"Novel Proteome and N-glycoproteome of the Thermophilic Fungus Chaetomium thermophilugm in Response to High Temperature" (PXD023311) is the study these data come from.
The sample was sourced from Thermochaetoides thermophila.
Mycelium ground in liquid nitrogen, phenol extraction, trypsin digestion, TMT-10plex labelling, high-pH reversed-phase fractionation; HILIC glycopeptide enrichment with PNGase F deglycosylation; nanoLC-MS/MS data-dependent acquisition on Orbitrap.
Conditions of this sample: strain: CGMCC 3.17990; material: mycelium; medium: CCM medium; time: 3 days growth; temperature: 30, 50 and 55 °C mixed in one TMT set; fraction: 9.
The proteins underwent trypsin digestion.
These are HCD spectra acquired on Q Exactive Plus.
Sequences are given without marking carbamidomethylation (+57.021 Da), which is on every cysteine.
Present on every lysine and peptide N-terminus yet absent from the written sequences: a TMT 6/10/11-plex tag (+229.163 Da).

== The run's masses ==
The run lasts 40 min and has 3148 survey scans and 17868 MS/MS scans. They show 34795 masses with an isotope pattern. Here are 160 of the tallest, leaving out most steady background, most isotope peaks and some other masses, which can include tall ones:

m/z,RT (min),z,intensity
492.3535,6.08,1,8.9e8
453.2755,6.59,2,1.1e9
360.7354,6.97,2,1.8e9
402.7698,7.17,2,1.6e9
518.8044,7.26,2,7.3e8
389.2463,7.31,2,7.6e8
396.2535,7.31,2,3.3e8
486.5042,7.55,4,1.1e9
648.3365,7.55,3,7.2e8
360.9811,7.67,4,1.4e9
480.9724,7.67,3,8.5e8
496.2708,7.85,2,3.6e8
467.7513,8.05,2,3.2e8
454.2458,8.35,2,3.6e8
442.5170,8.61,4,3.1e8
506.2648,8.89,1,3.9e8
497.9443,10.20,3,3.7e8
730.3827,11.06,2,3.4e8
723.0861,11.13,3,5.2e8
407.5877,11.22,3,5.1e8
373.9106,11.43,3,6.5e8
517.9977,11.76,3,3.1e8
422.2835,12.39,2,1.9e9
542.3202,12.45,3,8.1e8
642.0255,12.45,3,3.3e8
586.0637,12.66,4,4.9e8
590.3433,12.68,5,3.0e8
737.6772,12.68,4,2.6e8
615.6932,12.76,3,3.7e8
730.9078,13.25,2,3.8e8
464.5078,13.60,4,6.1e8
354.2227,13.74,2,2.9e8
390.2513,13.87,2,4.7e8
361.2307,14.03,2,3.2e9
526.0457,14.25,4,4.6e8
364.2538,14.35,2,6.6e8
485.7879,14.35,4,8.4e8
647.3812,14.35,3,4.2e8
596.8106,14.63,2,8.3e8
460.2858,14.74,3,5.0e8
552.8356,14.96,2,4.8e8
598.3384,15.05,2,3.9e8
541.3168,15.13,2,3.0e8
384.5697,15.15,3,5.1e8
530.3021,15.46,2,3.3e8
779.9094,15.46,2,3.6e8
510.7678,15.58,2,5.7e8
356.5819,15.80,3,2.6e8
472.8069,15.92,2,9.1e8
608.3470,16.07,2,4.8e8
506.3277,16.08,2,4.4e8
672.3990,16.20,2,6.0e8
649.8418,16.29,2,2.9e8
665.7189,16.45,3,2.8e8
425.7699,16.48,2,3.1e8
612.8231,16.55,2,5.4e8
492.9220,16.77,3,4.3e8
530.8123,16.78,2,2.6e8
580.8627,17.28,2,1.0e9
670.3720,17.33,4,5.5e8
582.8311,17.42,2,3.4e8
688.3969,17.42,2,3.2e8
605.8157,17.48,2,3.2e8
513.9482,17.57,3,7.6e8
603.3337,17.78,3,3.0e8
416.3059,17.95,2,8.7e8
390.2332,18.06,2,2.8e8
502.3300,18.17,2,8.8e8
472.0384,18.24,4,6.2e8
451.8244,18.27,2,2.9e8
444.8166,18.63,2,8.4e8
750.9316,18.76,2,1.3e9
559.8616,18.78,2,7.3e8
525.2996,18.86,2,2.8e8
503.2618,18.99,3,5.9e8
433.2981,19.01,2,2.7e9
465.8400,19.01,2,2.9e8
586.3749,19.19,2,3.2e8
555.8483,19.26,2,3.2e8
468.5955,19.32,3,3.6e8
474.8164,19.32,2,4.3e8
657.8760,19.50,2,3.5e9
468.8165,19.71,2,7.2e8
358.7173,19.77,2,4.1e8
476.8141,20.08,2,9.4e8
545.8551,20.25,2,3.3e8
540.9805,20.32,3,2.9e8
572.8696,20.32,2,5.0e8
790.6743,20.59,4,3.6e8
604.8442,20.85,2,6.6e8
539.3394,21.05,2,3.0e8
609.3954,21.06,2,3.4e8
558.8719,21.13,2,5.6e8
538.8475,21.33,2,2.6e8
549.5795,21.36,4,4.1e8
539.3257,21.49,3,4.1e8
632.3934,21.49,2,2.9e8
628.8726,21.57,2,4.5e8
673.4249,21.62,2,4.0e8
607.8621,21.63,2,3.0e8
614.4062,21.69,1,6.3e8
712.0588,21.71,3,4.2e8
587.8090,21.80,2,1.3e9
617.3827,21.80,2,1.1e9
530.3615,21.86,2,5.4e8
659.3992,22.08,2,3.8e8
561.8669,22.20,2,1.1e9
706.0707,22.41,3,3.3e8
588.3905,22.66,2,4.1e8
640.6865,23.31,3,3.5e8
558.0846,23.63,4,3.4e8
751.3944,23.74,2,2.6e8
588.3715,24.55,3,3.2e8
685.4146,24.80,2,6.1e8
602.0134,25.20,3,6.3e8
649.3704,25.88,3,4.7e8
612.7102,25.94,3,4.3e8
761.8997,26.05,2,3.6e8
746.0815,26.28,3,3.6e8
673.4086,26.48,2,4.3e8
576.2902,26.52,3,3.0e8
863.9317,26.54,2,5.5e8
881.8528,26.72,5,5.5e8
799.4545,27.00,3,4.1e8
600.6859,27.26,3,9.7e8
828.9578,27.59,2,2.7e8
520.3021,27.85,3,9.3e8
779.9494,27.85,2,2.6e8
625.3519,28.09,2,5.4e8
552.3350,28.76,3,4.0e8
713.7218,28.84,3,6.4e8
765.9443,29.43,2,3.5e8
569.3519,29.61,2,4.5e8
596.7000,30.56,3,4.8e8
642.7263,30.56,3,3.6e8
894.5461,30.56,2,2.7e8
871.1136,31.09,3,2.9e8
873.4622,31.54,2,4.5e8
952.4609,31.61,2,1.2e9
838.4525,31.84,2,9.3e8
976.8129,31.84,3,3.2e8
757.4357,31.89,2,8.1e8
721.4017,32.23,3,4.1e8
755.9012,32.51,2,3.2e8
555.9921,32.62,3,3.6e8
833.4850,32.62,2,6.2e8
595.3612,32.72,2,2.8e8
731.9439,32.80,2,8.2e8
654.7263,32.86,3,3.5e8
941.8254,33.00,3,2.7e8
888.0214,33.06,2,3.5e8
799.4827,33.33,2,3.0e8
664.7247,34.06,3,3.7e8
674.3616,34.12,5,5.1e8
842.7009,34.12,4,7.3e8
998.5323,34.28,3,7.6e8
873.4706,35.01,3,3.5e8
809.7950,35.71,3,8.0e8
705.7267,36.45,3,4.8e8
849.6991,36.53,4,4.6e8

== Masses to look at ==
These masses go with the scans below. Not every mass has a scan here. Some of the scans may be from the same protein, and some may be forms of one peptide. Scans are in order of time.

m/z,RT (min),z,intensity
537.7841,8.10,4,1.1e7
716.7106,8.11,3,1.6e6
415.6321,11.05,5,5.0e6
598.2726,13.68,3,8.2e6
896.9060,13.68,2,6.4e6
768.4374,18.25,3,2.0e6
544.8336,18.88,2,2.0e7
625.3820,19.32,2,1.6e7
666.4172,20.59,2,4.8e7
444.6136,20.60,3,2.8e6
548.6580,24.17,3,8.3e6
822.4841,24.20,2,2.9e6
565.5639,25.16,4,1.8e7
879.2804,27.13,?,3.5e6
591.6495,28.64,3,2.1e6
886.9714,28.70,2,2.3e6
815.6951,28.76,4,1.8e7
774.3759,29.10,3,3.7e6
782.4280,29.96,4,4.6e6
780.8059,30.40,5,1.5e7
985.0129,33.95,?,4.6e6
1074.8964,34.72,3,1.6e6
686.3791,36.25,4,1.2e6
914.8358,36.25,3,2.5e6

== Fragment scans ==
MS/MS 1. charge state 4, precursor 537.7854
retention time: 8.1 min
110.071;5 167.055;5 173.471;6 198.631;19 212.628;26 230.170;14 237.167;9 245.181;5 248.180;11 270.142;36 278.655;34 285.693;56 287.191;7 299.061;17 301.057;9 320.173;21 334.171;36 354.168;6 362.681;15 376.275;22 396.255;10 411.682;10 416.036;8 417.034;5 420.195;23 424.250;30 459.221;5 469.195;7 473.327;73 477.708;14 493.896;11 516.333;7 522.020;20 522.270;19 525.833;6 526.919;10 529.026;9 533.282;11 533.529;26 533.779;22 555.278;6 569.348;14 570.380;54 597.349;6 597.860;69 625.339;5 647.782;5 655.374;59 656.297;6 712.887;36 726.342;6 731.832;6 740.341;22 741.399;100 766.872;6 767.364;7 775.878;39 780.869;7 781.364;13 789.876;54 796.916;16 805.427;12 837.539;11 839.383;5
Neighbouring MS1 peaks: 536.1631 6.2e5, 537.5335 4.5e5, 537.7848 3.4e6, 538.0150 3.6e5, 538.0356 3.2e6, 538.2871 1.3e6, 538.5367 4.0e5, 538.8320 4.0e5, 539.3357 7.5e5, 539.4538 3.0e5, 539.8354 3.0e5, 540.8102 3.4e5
Assigned peaks:
ion	m/z
y1 +K	376.275
y2 +P	473.327
y2++	237.167
y3 +P	570.380
y3++	285.693
y6 +PAV	837.539
y8++ +GR	525.833
y9++ +S	569.348
y10++ +G	597.860
y11++ +D	655.374
y12++ +D	712.887
y13++ +G	741.399
y14++ +Q	805.427
b1 +G	287.191
b2 +H	424.250
b2++	212.628
b3++ +D	270.142
b4++ +Q	334.171
b5++ +G	362.681
b6 +D	839.383
b6++	420.195
b7++ +D	477.708
b11++	656.297
b13++ +PA	740.341
b13+++	493.896
b14++ +V	789.876
b14+++	526.919
y14-NH3++	796.916
b5-NH3++	354.168
b6-NH3++	411.682
b7-NH3++	469.195
b11-NH3++	647.782
b13-NH3++	731.832
b14-H2O++	780.869
b14-NH3++	781.364
a2	396.255
prec-H2O++++	533.282
prec-NH3++++	533.529
Imm-H	110.071
tag ion	230.170
prec-NH3++++ isotope	533.779
Match: GHDQGDDGSGRPAVPPK [very high]

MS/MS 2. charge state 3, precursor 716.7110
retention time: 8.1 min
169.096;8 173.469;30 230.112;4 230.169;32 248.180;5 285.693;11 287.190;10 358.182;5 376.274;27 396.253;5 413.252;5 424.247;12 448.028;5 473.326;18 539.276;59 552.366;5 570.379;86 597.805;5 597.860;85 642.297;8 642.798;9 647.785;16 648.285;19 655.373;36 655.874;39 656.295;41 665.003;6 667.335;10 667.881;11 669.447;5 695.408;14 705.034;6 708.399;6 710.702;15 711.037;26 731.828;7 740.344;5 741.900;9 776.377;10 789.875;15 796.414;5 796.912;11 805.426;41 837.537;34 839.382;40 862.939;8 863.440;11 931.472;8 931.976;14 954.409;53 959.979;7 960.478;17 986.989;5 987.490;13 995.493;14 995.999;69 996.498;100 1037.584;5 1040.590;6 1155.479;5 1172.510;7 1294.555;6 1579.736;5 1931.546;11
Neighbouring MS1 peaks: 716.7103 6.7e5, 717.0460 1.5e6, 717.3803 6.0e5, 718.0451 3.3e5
The same neutral mass as scan 1, at another charge and at about the same time. Recurring here: that scan's y1, y2, y3, y3++, y6, y10++, y11++ and y14++.
Assigned peaks:
ion	m/z
y1 +K	376.274
y2 +P	473.326
y3 +P	570.379
y3++	285.693
y4 +V	669.447
y6 +PA	837.537
y10++	597.860
y11++ +D	655.373
y14++ +QGD	805.426
y15++ +D	862.939
y16++ +H	931.472
b1 +G	287.190
b2 +H	424.247
b3 +D	539.276
b4 +Q	667.335
b6 +GD	839.382
b7 +D	954.409
b10 +GSG	1155.479
b11++ +R	656.295
b13++ +PA	740.344
b14++ +V	789.875
y3-H2O	552.366
y14-H2O++	796.414
y14-NH3++	796.912
b11-NH3	1294.555
b11-NH3++	647.785
b13-NH3++	731.828
a2	396.253
prec-H2O+++	710.702
prec-NH3+++	711.037
PA internal	169.096
GSGR internal	358.182
tag ion	230.169
b11-NH3++ isotope	648.285
y11++ isotope	655.874
y15++ isotope	863.440
y16++ isotope	931.976
Match: GHDQGDDGSGRPAVPPK [very high]

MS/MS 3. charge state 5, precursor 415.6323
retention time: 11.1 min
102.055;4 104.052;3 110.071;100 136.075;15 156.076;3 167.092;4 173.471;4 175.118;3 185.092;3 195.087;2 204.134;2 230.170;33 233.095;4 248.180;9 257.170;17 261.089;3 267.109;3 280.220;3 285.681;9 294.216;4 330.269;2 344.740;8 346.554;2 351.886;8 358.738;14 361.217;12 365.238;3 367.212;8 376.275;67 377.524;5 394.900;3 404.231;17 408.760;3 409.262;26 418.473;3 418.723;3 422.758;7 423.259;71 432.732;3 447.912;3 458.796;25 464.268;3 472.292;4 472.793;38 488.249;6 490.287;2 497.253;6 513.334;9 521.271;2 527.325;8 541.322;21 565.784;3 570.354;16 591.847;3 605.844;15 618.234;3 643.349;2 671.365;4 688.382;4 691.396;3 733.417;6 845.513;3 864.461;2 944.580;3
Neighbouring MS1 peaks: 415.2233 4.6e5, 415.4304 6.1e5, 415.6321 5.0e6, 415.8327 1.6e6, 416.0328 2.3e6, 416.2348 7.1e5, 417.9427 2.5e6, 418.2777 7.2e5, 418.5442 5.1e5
Assigned peaks:
ion	m/z
y1 +K	376.275
y2 +H	513.334
y2++	257.170
y3 +G	570.354
y3++	285.681
y4 +Y	733.417
y4++	367.212
y5 +M	864.461
y5++	432.732
y6++ +E	497.253
y7++ +H	565.784
y7+++	377.524
b1++ +K	294.216
b2++ +E	358.738
b3 +E	845.513
b3++	423.259
b4 +V	944.580
b4++	472.793
b5++ +H	541.322
b5+++	361.217
b6++ +E	605.844
b6+++	404.231
b7++ +M	671.365
b7+++	447.912
b9+++ +YG	521.271
y6-H2O++	488.249
GH-CO internal	167.092
GH internal	195.087
EM-CO internal	233.095
EM internal	261.089
HE internal	267.109
Imm-E	102.055
Imm-M	104.052
Imm-H	110.071
Imm-Y	136.075
tag ion	230.170
Match: KEEVHEMYGHK [very high]

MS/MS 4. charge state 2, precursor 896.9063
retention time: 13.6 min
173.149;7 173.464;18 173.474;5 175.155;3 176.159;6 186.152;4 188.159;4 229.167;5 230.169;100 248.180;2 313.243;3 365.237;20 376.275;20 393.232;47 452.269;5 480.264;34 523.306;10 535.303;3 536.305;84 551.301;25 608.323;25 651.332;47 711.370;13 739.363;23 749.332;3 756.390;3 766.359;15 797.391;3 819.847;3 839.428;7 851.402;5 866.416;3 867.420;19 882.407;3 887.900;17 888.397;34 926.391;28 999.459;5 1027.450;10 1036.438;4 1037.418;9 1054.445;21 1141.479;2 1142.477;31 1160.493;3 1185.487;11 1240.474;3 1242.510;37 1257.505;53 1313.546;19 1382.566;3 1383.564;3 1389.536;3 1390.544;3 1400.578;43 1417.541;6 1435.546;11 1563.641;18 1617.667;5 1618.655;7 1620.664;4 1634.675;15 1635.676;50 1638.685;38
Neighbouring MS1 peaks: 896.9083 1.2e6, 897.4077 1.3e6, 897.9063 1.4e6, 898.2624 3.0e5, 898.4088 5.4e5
Assigned peaks:
ion	m/z
y1 +K	376.275
y2 +C	536.305
y3 +D	651.332
y4 +D	766.359
y5 +C	926.391
y6 +Q	1054.445
y7 +M	1185.487
y8 +G	1242.510
y9 +A	1313.546
y10 +S	1400.578
b1 +Y	393.232
b2 +S	480.264
b3 +A	551.301
b4 +G	608.323
b5 +M	739.363
b6 +Q	867.420
b7 +C	1027.450
b8 +D	1142.477
b9 +D	1257.505
b10 +C	1417.541
y4-NH3	749.332
y6-H2O	1036.438
y6-NH3	1037.418
y10-H2O	1382.566
b9-NH3	1240.474
a1	365.237
a2	452.269
a3	523.306
a5	711.370
a6	839.428
a7	999.459
a10	1389.536
prec-H2O++	887.900
prec-NH3++	888.397
tag ion	230.169
y10-H2O isotope	1383.564
a10 isotope	1390.544
Match: YSAGMQCDDCK [very high]

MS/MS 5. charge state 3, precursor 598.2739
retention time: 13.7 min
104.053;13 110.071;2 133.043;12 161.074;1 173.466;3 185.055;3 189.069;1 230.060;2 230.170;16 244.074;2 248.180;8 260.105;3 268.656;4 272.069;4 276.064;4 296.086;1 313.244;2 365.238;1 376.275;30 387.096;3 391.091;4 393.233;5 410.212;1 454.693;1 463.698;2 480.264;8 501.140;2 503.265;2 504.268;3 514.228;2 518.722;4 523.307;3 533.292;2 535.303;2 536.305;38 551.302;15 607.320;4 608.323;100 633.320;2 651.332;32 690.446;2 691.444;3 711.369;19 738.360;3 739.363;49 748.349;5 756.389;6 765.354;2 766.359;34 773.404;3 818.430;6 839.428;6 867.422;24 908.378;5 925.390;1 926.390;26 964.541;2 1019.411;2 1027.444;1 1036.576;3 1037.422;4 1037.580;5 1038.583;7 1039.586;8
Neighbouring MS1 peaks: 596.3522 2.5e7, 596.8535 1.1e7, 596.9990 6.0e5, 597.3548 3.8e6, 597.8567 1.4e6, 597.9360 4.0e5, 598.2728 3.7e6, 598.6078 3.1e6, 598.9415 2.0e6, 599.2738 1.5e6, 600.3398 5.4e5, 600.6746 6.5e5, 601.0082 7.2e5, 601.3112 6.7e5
Same neutral mass as scan 4, in a different charge state and at about the same time. Recurring here: that scan's b5, b6, b7, y1, y2, y3, y4 and y5.
Assigned peaks:
ion	m/z
y1 +K	376.275
y2 +C	536.305
y2++	268.656
y3 +D	651.332
y4 +D	766.359
y5 +C	926.390
y5++	463.698
b1 +Y	393.233
b2 +S	480.264
b3 +A	551.302
b4 +G	608.323
b5 +M	739.363
b6 +Q	867.422
b7 +C	1027.444
y3-H2O	633.320
y4-H2O	748.349
y5-H2O	908.378
y5-H2O++	454.693
y6-NH3	1037.422
y6-H2O++	518.722
b3-H2O	533.292
a1	365.238
a3	523.307
a5	711.369
a6	839.428
GM-CO internal	161.074
GM internal	189.069
MQ internal	260.105
CD internal	276.064
CDD internal	391.091
Imm-M	104.053
Imm-C(cam)	133.043
tag ion	230.170
Match: YSAGMQCDDCK [very high]

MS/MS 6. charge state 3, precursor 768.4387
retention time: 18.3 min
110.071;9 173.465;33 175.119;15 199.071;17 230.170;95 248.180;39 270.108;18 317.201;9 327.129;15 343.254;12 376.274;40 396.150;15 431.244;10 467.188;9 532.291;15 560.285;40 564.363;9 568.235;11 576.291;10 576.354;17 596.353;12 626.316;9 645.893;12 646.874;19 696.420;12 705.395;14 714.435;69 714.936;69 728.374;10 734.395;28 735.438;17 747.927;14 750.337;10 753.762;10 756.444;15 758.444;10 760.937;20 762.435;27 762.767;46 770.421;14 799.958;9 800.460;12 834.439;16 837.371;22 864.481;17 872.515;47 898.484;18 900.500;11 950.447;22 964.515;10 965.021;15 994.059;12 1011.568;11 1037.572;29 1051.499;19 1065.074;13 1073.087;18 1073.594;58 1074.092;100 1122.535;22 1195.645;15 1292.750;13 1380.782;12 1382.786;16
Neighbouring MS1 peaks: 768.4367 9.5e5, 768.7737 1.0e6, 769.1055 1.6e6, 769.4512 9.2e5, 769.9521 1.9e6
Assigned peaks:
ion	m/z
y1 +K	376.274
y3 +AE	576.354
y4 +E	705.395
y5 +E	834.439
y6++ +K	596.353
y7 +T	1292.750
y7++	646.874
y11++	872.515
y13++ +NE	994.059
b1 +S	317.201
b2 +N	431.244
b3 +E	560.285
b5 +PL	770.421
b6 +Q	898.484
b7 +I	1011.568
b9++ +TK	735.438
b10++ +E	799.958
b11++ +E	864.481
b13++ +AE	964.515
y9-H2O++	758.444
a3	532.291
prec-H2O+++	762.435
prec-NH3+++	762.767
tag ion	230.170
b10++ isotope	800.460
b13++ isotope	965.021
Match: SNEPLQITKEEAEK [very high]

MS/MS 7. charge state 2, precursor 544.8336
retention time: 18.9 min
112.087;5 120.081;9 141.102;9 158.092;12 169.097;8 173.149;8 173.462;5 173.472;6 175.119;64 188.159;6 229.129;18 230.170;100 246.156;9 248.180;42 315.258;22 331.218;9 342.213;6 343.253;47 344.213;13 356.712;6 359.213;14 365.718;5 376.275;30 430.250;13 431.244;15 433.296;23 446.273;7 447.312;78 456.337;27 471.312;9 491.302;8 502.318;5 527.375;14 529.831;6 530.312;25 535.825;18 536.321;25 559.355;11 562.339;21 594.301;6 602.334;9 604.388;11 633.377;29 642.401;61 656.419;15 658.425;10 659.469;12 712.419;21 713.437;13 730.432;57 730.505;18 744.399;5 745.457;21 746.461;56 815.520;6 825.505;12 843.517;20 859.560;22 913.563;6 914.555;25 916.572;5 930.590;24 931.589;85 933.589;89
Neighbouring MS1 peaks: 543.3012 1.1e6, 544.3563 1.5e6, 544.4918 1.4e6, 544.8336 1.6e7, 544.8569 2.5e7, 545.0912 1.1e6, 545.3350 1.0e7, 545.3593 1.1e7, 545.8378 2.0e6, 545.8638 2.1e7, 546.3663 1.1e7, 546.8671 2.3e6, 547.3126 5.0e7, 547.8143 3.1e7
Assigned peaks:
ion	m/z
y1 +R	175.119
y2 +A	246.156
y4 +SL	446.273
y5 +L	559.355
y6 +V	658.425
y7 +S	745.457
b1 +N	344.213
b2 +S	431.244
b3 +V	530.312
b5 +LS	730.432
b6 +L	843.517
b7 +A	914.555
y1-NH3	158.092
y2-NH3	229.129
y3-NH3	342.213
b5-H2O	712.419
b6-H2O	825.505
a3	502.318
a6	815.520
prec-H2O++	535.825
prec-NH3++	536.321
Imm-R-NH3	112.087
tag ion	230.170
Match: NSVLSLAR [very high]

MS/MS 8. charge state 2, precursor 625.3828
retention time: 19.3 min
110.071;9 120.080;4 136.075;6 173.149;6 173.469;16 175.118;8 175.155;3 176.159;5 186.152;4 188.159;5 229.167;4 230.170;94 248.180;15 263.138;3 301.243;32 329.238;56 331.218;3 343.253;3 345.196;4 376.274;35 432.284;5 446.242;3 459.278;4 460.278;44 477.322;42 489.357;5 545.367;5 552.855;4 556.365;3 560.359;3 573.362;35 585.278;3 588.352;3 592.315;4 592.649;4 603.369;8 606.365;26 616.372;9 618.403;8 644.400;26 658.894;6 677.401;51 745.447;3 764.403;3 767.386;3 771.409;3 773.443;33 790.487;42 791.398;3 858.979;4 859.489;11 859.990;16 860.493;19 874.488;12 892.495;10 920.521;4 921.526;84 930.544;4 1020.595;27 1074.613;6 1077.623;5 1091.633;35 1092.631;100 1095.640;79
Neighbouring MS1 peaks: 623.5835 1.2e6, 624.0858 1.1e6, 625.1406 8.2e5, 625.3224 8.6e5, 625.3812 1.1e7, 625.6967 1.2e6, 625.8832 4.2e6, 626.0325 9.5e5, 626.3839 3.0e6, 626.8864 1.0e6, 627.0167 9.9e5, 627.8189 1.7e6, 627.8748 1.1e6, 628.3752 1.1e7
Assigned peaks:
ion	m/z
y1 +K	376.274
y2 +T	477.322
y3 +E	606.365
y4 +A	677.401
y5 +L	790.487
y6 +M	921.526
b1 +V	329.238
b2 +M	460.278
b3 +L	573.362
b4 +A	644.400
b5 +E	773.443
b6 +T	874.488
y3-H2O	588.352
a1	301.243
a2	432.284
a3	545.367
a5	745.447
prec-H2O++	616.372
tag ion	230.170
Match: VMLAETK [very high]

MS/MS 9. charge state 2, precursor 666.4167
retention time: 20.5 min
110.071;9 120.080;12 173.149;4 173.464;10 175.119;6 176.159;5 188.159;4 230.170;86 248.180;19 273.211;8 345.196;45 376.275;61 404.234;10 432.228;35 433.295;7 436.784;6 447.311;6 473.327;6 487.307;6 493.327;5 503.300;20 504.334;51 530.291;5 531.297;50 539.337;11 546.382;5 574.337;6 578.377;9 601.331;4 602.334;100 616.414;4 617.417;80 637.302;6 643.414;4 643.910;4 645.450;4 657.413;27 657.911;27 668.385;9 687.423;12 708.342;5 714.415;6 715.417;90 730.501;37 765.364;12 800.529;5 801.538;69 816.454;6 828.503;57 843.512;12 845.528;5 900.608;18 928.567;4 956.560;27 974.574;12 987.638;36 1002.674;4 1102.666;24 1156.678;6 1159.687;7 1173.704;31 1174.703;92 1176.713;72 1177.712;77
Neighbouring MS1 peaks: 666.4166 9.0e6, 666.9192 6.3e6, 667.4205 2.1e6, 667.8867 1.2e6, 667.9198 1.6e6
Assigned peaks:
ion	m/z
y1 +K	376.275
y2 +Q	504.334
y3 +L	617.417
y4 +I	730.501
y5 +A	801.538
y6 +V	900.608
y7 +S	987.638
b1 +D	345.196
b2 +S	432.228
b3 +V	531.297
b4 +A	602.334
b5 +I	715.417
b6 +L	828.503
b7 +Q	956.560
y2-NH3	487.307
a2	404.234
a3	503.300
a4	574.337
a5	687.423
a7	928.567
prec-H2O++	657.413
tag ion	230.170
prec-H2O++ isotope	657.911
Match: DSVAILQK [very high]

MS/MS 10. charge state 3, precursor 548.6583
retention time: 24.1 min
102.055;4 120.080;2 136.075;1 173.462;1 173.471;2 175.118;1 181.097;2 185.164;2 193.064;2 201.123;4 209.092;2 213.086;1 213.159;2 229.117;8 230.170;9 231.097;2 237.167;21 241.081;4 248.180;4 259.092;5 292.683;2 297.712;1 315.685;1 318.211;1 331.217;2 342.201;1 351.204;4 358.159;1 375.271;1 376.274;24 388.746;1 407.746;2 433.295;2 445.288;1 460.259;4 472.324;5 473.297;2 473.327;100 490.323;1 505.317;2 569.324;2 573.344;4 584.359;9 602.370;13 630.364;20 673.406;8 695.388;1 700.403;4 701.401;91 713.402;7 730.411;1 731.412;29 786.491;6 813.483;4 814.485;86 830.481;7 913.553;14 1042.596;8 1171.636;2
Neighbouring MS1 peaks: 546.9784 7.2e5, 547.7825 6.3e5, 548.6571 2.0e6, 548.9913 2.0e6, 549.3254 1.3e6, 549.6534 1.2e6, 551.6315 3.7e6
Assigned peaks:
ion	m/z
y1 +K	376.274
y2 +P	473.327
y2++	237.167
y3 +E	602.370
y4 +E	731.412
y5 +V	830.481
b1 +T	331.217
b2 +E	460.259
b3 +L	573.344
b4 +G	630.364
b5 +A	701.401
b6 +L	814.485
b7 +V	913.553
b8 +E	1042.596
b9 +E	1171.636
y3-H2O	584.359
y3-H2O++	292.683
y4-H2O	713.402
a5	673.406
a6	786.491
LV-CO internal	185.164
VE-CO internal	201.123
LV internal	213.159
VE internal	229.117
EE-CO internal	231.097
EE-H2O internal	241.081
EE internal	259.092
LVE internal	342.201
VEE internal	358.159
Imm-E	102.055
tag ion	230.170
Match: TELGALVEEPK [very high]

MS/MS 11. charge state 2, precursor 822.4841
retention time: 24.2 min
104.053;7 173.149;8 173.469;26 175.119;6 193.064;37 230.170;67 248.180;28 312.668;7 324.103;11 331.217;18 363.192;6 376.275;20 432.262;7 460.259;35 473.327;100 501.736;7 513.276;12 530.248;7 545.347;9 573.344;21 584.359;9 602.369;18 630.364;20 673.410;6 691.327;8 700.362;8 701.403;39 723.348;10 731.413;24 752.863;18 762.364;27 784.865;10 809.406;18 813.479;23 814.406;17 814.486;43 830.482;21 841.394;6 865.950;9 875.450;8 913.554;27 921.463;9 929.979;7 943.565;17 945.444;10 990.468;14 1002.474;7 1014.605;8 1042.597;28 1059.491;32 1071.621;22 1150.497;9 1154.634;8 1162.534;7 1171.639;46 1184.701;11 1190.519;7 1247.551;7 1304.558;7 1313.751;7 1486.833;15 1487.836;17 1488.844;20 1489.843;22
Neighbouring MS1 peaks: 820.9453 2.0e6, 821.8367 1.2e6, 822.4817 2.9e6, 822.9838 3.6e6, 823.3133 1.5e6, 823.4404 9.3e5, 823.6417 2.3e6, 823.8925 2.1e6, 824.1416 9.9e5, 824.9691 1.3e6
Same neutral mass as scan 10, in a different charge state and at about the same time. The peaks in common include that scan's b7, b8, b9, y1, y2, y3, y4 and y5.
Assigned peaks:
ion	m/z
y1 +K	376.275
y2 +P	473.327
y3 +E	602.369
y4 +E	731.413
y5 +V	830.482
y6 +L	943.565
y7 +A	1014.605
y8 +G	1071.621
y9 +L	1184.701
y10 +E	1313.751
b1 +T	331.217
b2 +E	460.259
b3 +L	573.344
b4 +G	630.364
b5 +A	701.403
b6 +L	814.486
b7 +V	913.554
b8 +E	1042.597
b9 +E	1171.639
y3-H2O	584.359
a2	432.262
a3	545.347
a5	673.410
prec-H2O++	813.479
tag ion	230.170
Match: TELGALVEEPK [very high]

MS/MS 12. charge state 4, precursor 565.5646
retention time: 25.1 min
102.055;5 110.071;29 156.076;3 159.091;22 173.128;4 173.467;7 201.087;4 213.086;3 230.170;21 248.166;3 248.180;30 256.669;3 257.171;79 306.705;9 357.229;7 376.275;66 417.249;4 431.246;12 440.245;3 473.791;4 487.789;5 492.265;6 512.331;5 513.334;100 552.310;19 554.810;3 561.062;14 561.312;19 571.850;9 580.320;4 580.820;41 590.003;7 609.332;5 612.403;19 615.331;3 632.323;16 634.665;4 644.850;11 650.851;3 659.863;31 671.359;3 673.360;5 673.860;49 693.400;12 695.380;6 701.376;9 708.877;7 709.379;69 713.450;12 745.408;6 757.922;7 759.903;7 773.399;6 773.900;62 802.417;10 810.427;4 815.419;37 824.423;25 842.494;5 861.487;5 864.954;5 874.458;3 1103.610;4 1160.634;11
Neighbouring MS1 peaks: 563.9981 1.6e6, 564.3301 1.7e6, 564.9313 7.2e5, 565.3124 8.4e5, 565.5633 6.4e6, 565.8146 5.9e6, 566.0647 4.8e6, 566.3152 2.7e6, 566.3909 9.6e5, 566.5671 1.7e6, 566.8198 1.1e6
Assigned peaks: none
Match: no peptide assigned

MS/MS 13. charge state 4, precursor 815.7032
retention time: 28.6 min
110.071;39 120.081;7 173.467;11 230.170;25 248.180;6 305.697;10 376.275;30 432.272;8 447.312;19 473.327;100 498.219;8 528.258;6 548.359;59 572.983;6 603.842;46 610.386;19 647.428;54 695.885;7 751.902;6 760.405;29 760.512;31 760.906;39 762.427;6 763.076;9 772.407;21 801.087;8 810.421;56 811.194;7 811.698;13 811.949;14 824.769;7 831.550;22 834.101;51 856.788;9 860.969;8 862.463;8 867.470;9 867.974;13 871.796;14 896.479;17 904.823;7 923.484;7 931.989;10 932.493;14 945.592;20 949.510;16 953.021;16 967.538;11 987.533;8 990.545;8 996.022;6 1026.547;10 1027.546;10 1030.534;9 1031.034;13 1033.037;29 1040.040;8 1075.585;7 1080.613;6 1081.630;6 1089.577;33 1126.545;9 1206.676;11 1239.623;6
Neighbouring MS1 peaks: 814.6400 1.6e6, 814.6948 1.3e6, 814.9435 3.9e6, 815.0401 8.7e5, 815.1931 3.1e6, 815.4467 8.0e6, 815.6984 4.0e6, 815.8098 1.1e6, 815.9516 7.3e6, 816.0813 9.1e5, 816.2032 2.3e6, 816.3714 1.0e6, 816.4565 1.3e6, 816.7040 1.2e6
Assigned peaks:
ion	m/z
y1 +K	376.275
y2 +A	447.312
y3 +T	548.359
y4 +V	647.428
y5 +L	760.512
y6 +A	831.550
y7 +N	945.592
y19+++	862.463
b5	762.427
b7 +ID	990.545
b11++	860.969
b12++ +A	896.479
b13++ +L	953.021
b14++ +C	1033.037
b15++ +L	1089.577
b16+++ +H	772.407
b17+++ +N	810.421
b18+++ +A	834.101
b19+++ +L	871.796
b20+++ +V	904.823
prec-H2O++++	811.194
Imm-H	110.071
Imm-F	120.081
tag ion	230.170
Match: LFQGSIDEEDKALCLHNALVTAK [very high]

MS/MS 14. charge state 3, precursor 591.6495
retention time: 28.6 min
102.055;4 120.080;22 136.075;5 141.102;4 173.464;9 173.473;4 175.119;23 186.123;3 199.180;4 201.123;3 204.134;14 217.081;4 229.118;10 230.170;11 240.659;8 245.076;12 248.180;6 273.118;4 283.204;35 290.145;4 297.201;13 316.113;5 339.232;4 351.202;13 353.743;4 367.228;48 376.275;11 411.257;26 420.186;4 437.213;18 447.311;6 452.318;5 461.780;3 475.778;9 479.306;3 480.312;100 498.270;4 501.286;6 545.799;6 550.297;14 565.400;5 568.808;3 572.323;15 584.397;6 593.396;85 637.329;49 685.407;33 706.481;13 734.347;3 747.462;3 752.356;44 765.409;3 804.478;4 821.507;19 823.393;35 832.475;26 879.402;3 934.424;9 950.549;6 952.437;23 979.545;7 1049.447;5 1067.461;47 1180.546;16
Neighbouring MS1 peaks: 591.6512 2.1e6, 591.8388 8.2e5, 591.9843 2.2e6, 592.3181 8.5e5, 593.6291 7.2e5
Assigned peaks:
ion	m/z
y1 +R	175.119
y2 +D	290.145
y3 +F	437.213
y4 +L	550.297
y5 +S	637.329
y6 +D	752.356
y7 +A	823.393
y8 +E	952.437
y9 +D	1067.461
y10 +I	1180.546
b1 +H	367.228
b2 +L	480.312
b2++	240.659
b3 +I	593.396
b3++	297.201
b4 +I	706.481
b4++	353.743
b5 +D	821.507
b5++	411.257
b6 +E	950.549
b6++	475.778
b8++ +AD	568.808
y2-NH3	273.118
y3-NH3	420.186
y6-H2O	734.347
y8-H2O	934.424
y9-H2O	1049.447
a1	339.232
a2	452.318
a3	565.400
SL internal	201.123
DE-CO internal	217.081
ID internal	229.118
DE internal	245.076
DEA internal	316.113
Imm-E	102.055
Imm-F	120.080
tag ion	230.170
Match: HLIIDEADSLFDR [very high]

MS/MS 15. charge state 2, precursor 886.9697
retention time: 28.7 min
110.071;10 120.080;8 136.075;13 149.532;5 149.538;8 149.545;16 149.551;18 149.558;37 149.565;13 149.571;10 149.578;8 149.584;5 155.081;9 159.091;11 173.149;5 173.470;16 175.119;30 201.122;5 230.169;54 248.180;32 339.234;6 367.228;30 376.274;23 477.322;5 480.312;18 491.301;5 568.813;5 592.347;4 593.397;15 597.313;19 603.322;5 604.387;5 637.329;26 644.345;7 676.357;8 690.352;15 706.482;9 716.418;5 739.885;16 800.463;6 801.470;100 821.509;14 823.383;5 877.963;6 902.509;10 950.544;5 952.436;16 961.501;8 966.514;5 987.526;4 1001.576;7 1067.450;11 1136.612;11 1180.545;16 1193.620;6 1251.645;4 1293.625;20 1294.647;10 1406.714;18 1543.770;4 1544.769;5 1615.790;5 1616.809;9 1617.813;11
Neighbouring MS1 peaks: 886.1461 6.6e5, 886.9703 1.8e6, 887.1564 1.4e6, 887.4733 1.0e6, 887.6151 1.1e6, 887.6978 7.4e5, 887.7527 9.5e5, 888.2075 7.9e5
Same neutral mass as scan 14, in a different charge state and at about the same time. Recurring here: scan 14's b6, b8++, y1, y5, y7, y8, y9 and y10.
Assigned peaks:
ion	m/z
y1 +R	175.119
y5	637.329
y7 +AD	823.383
y8 +E	952.436
y9 +D	1067.450
y10 +I	1180.545
y11 +I	1293.625
y12 +L	1406.714
b1 +H	367.228
b2 +L	480.312
b3 +I	593.397
b4 +I	706.482
b5 +D	821.509
b6 +E	950.544
b8 +AD	1136.612
b8++	568.813
b9-H2O++	603.322
a1	339.234
prec-H2O++	877.963
Imm-H	110.071
Imm-F	120.080
tag ion	230.169
Match: HLIIDEADSLFDR [very high]

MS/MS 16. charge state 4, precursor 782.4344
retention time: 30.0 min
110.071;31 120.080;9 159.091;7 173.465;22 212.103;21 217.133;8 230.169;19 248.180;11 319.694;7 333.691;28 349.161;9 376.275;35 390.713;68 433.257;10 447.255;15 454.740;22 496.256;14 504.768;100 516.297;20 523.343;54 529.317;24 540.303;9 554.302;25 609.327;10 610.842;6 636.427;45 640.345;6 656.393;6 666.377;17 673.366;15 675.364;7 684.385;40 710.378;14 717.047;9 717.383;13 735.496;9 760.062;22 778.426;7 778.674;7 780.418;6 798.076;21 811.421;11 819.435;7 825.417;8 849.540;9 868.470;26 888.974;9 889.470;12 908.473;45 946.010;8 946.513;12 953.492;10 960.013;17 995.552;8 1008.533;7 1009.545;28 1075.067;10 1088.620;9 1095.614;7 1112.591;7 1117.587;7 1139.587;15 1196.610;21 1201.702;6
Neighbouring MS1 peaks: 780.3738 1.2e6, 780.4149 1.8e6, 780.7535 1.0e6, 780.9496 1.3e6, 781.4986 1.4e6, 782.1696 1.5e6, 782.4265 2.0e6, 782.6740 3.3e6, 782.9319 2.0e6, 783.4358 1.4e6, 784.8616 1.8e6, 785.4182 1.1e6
Assigned peaks: none
Match: none found

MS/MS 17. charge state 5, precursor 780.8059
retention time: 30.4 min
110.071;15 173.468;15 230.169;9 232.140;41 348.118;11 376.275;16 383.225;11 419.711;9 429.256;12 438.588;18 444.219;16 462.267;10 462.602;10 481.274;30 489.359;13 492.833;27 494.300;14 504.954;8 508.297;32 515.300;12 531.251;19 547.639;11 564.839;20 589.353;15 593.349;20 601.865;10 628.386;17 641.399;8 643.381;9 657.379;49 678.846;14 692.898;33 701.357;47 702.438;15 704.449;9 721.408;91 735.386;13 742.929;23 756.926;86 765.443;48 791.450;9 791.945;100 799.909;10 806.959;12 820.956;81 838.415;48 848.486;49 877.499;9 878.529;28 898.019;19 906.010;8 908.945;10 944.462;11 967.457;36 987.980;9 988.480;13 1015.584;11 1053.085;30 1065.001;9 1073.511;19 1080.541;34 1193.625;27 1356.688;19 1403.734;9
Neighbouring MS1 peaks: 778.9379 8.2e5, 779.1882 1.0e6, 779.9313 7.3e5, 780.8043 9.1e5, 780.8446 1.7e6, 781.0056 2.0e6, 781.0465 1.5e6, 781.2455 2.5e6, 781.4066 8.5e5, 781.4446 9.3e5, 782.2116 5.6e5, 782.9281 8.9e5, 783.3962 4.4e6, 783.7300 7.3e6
Assigned peaks: none
Match: no reliable match

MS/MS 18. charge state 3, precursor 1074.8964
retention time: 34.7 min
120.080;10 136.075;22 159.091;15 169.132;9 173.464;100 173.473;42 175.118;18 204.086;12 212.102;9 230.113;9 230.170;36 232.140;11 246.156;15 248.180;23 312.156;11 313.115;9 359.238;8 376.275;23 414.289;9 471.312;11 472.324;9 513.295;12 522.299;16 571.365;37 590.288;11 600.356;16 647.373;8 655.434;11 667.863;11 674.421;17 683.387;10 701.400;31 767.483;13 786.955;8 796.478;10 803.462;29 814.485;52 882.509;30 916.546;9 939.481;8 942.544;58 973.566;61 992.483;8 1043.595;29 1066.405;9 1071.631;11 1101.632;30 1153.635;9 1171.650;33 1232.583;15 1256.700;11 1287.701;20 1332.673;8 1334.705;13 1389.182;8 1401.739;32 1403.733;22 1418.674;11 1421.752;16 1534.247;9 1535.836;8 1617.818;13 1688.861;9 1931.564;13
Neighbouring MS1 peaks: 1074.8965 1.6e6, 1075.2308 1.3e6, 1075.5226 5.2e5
Assigned peaks:
ion	m/z
y1 +R	175.118
y2 +A	246.156
y3 +L	359.238
y4 +L	472.324
y6 +TT	674.421
y7 +E	803.462
y8 +I	916.546
y9 +G	973.566
y10 +Q	1101.632
y11 +W	1287.701
y12 +N	1401.739
y14 +SE	1617.818
y15 +A	1688.861
b2 +QI	471.312
b3 +E	600.356
b4 +T	701.400
b5 +L	814.485
b6 +Q	942.544
b7 +T	1043.595
b8 +Q	1171.650
b9 +Y	1334.705
b10 +S	1421.752
b4-H2O	683.387
b5-H2O	796.478
b8-H2O	1153.635
b10-H2O	1403.733
QT-H2O internal	212.102
QT internal	230.113
Imm-Y	136.075
Imm-W	159.091
tag ion	230.170
Match: QIETLQTQYSIASENWQGIETTLLAR [very high]

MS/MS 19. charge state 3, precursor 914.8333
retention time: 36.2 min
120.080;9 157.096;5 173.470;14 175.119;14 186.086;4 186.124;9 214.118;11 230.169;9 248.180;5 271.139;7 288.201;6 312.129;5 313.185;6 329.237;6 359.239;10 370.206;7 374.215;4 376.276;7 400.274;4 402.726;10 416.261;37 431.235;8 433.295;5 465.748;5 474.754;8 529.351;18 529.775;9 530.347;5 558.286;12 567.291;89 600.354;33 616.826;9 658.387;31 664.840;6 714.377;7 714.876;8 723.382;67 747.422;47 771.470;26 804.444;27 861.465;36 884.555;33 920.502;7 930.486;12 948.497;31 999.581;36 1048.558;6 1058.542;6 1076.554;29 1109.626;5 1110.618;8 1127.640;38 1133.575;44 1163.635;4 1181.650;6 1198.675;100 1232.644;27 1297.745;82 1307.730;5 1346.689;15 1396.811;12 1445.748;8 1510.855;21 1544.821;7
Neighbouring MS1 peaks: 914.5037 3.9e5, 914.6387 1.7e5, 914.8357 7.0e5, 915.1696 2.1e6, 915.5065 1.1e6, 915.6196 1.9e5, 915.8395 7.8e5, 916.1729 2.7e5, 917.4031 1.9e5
Assigned peaks:
ion	m/z
y1 +R	175.119
y2 +L	288.201
y3 +A	359.239
y4 +G	416.261
y6 +EI	658.387
y7 +L	771.470
y8 +L	884.555
y9 +D	999.581
y10 +Q	1127.640
y11 +A	1198.675
y12 +V	1297.745
y13 +V	1396.811
y14 +N	1510.855
b1 +V	329.237
b2 +A	400.274
b4 +EA	600.354
b5 +F	747.422
b6 +G	804.444
b7 +G	861.465
b8 +S	948.497
b9 +Q	1076.554
b10 +G	1133.575
b11 +V	1232.644
b12 +N	1346.689
b13 +V	1445.748
b14 +V	1544.821
y10-H2O	1109.626
y10-NH3	1110.618
y11-NH3	1181.650
b8-H2O	930.486
b9-H2O	1058.542
a8	920.502
a9	1048.558
GV internal	157.096
QG internal	186.086
VN-CO internal	186.124
VN internal	214.118
GVN internal	271.139
VNV internal	313.185
GVNV internal	370.206
Imm-F	120.080
tag ion	230.169
Match: VAEAFGGSQGVNVVAQDLLEIGALR [very high]

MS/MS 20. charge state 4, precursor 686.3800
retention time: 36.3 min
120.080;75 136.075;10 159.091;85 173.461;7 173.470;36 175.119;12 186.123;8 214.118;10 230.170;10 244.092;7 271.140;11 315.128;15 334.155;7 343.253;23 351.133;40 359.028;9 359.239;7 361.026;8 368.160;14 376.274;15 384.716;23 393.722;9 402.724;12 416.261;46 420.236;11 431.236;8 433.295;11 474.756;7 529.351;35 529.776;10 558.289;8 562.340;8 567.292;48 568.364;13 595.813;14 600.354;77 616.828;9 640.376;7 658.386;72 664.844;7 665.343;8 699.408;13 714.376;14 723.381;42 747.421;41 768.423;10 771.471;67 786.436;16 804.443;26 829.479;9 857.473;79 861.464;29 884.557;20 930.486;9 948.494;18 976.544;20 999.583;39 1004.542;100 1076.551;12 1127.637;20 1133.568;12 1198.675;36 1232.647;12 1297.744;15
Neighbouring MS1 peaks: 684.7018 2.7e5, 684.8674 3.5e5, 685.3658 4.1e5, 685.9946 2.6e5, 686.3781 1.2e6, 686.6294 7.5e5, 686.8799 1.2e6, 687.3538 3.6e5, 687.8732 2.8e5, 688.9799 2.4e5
The same neutral mass as scan 19, in a different charge state and at about the same time. Recurring here: scan 19's y4, y6, y7, y8, y9, y10, y11 and y12.
Assigned peaks:
ion	m/z
y1 +R	175.119
y3 +AL	359.239
y4 +G	416.261
y6 +EI	658.386
y7 +L	771.471
y8 +L	884.557
y9 +D	999.583
y10 +Q	1127.637
y11 +A	1198.675
y12 +V	1297.744
b4	600.354
b5 +F	747.421
b6 +G	804.443
b7 +G	861.464
b8 +S	948.494
b9 +Q	1076.551
b10 +G	1133.568
b11 +V	1232.647
y6-H2O	640.376
b6-H2O	786.436
b8-H2O	930.486
VN-CO internal	186.123
VN internal	214.118
QD internal	244.092
GVN internal	271.140
AQD internal	315.128
Imm-F	120.080
tag ion	230.170
Match: VAEAFGGSQGVNVVAQDLLEIGALR [very high]

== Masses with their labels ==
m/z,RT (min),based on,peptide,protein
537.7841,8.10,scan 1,GHDQGDDGSGRPAVPPK,Protein kinase C-like (G0S7P8)
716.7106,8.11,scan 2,GHDQGDDGSGRPAVPPK,Protein kinase C-like (G0S7P8)
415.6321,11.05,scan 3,KEEVHEMYGHK,Protein kinase C-like (G0S7P8)
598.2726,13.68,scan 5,YSAGMQCDDCK,Protein kinase C-like (G0S7P8)
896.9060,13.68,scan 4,YSAGMQCDDCK,Protein kinase C-like (G0S7P8)
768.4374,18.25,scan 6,SNEPLQITKEEAEK,RNA helicase (G0S512)
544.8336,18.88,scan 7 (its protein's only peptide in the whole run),NSVLSLAR,Putative ribosomal protein (G0SE45) (rests on one peptide)
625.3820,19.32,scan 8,VMLAETK,Protein kinase C-like (G0S7P8)
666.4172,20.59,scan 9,DSVAILQK,Protein kinase C-like (G0S7P8)
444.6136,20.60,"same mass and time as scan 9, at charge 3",DSVAILQK,Protein kinase C-like (G0S7P8)
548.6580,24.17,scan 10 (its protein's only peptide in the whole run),TELGALVEEPK,PARP-type domain-containing protein (G0S1R7) (rests on one peptide)
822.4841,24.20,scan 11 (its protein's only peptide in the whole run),TELGALVEEPK,PARP-type domain-containing protein (G0S1R7) (rests on one peptide)
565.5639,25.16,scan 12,not assigned,-
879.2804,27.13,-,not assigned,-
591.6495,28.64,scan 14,HLIIDEADSLFDR,RNA helicase (G0S512)
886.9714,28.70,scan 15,HLIIDEADSLFDR,RNA helicase (G0S512)
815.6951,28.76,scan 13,LFQGSIDEEDKALCLHNALVTAK,Importin N-terminal domain-containing protein (G0SCX4)
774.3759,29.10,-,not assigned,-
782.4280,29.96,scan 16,not assigned,-
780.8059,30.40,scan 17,not assigned,-
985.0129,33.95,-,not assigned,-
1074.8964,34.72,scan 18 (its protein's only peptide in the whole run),QIETLQTQYSIASENWQGIETTLLAR,TATA element modulatory factor 1 TATA binding domain-containing protein (G0S064) (rests on one peptide)
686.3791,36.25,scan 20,VAEAFGGSQGVNVVAQDLLEIGALR,Importin N-terminal domain-containing protein (G0SCX4)
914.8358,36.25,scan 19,VAEAFGGSQGVNVVAQDLLEIGALR,Importin N-terminal domain-containing protein (G0SCX4)

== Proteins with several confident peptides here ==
- Scans 1, 2, 3, 4, 5, 8 and 9: 5 peptides of Protein kinase C-like (CTHT_0037100, G0S7P8, Chaetomium thermophilum). These scans cover residues 85-101, 432-442, 463-473, 835-841 and 1047-1054 of its 1147 residues.
- Scans 6, 14 and 15: 2 peptides of RNA helicase (CTHT_0023700, G0S512, Chaetomium thermophilum). These scans cover residues 348-360 and 508-521 of its 616 residues.
- Scans 13, 19 and 20: 2 peptides of Importin N-terminal domain-containing protein (CTHT_0058700, G0SCX4, Chaetomium thermophilum). These scans cover residues 104-126 and 805-829 of its 1045 residues.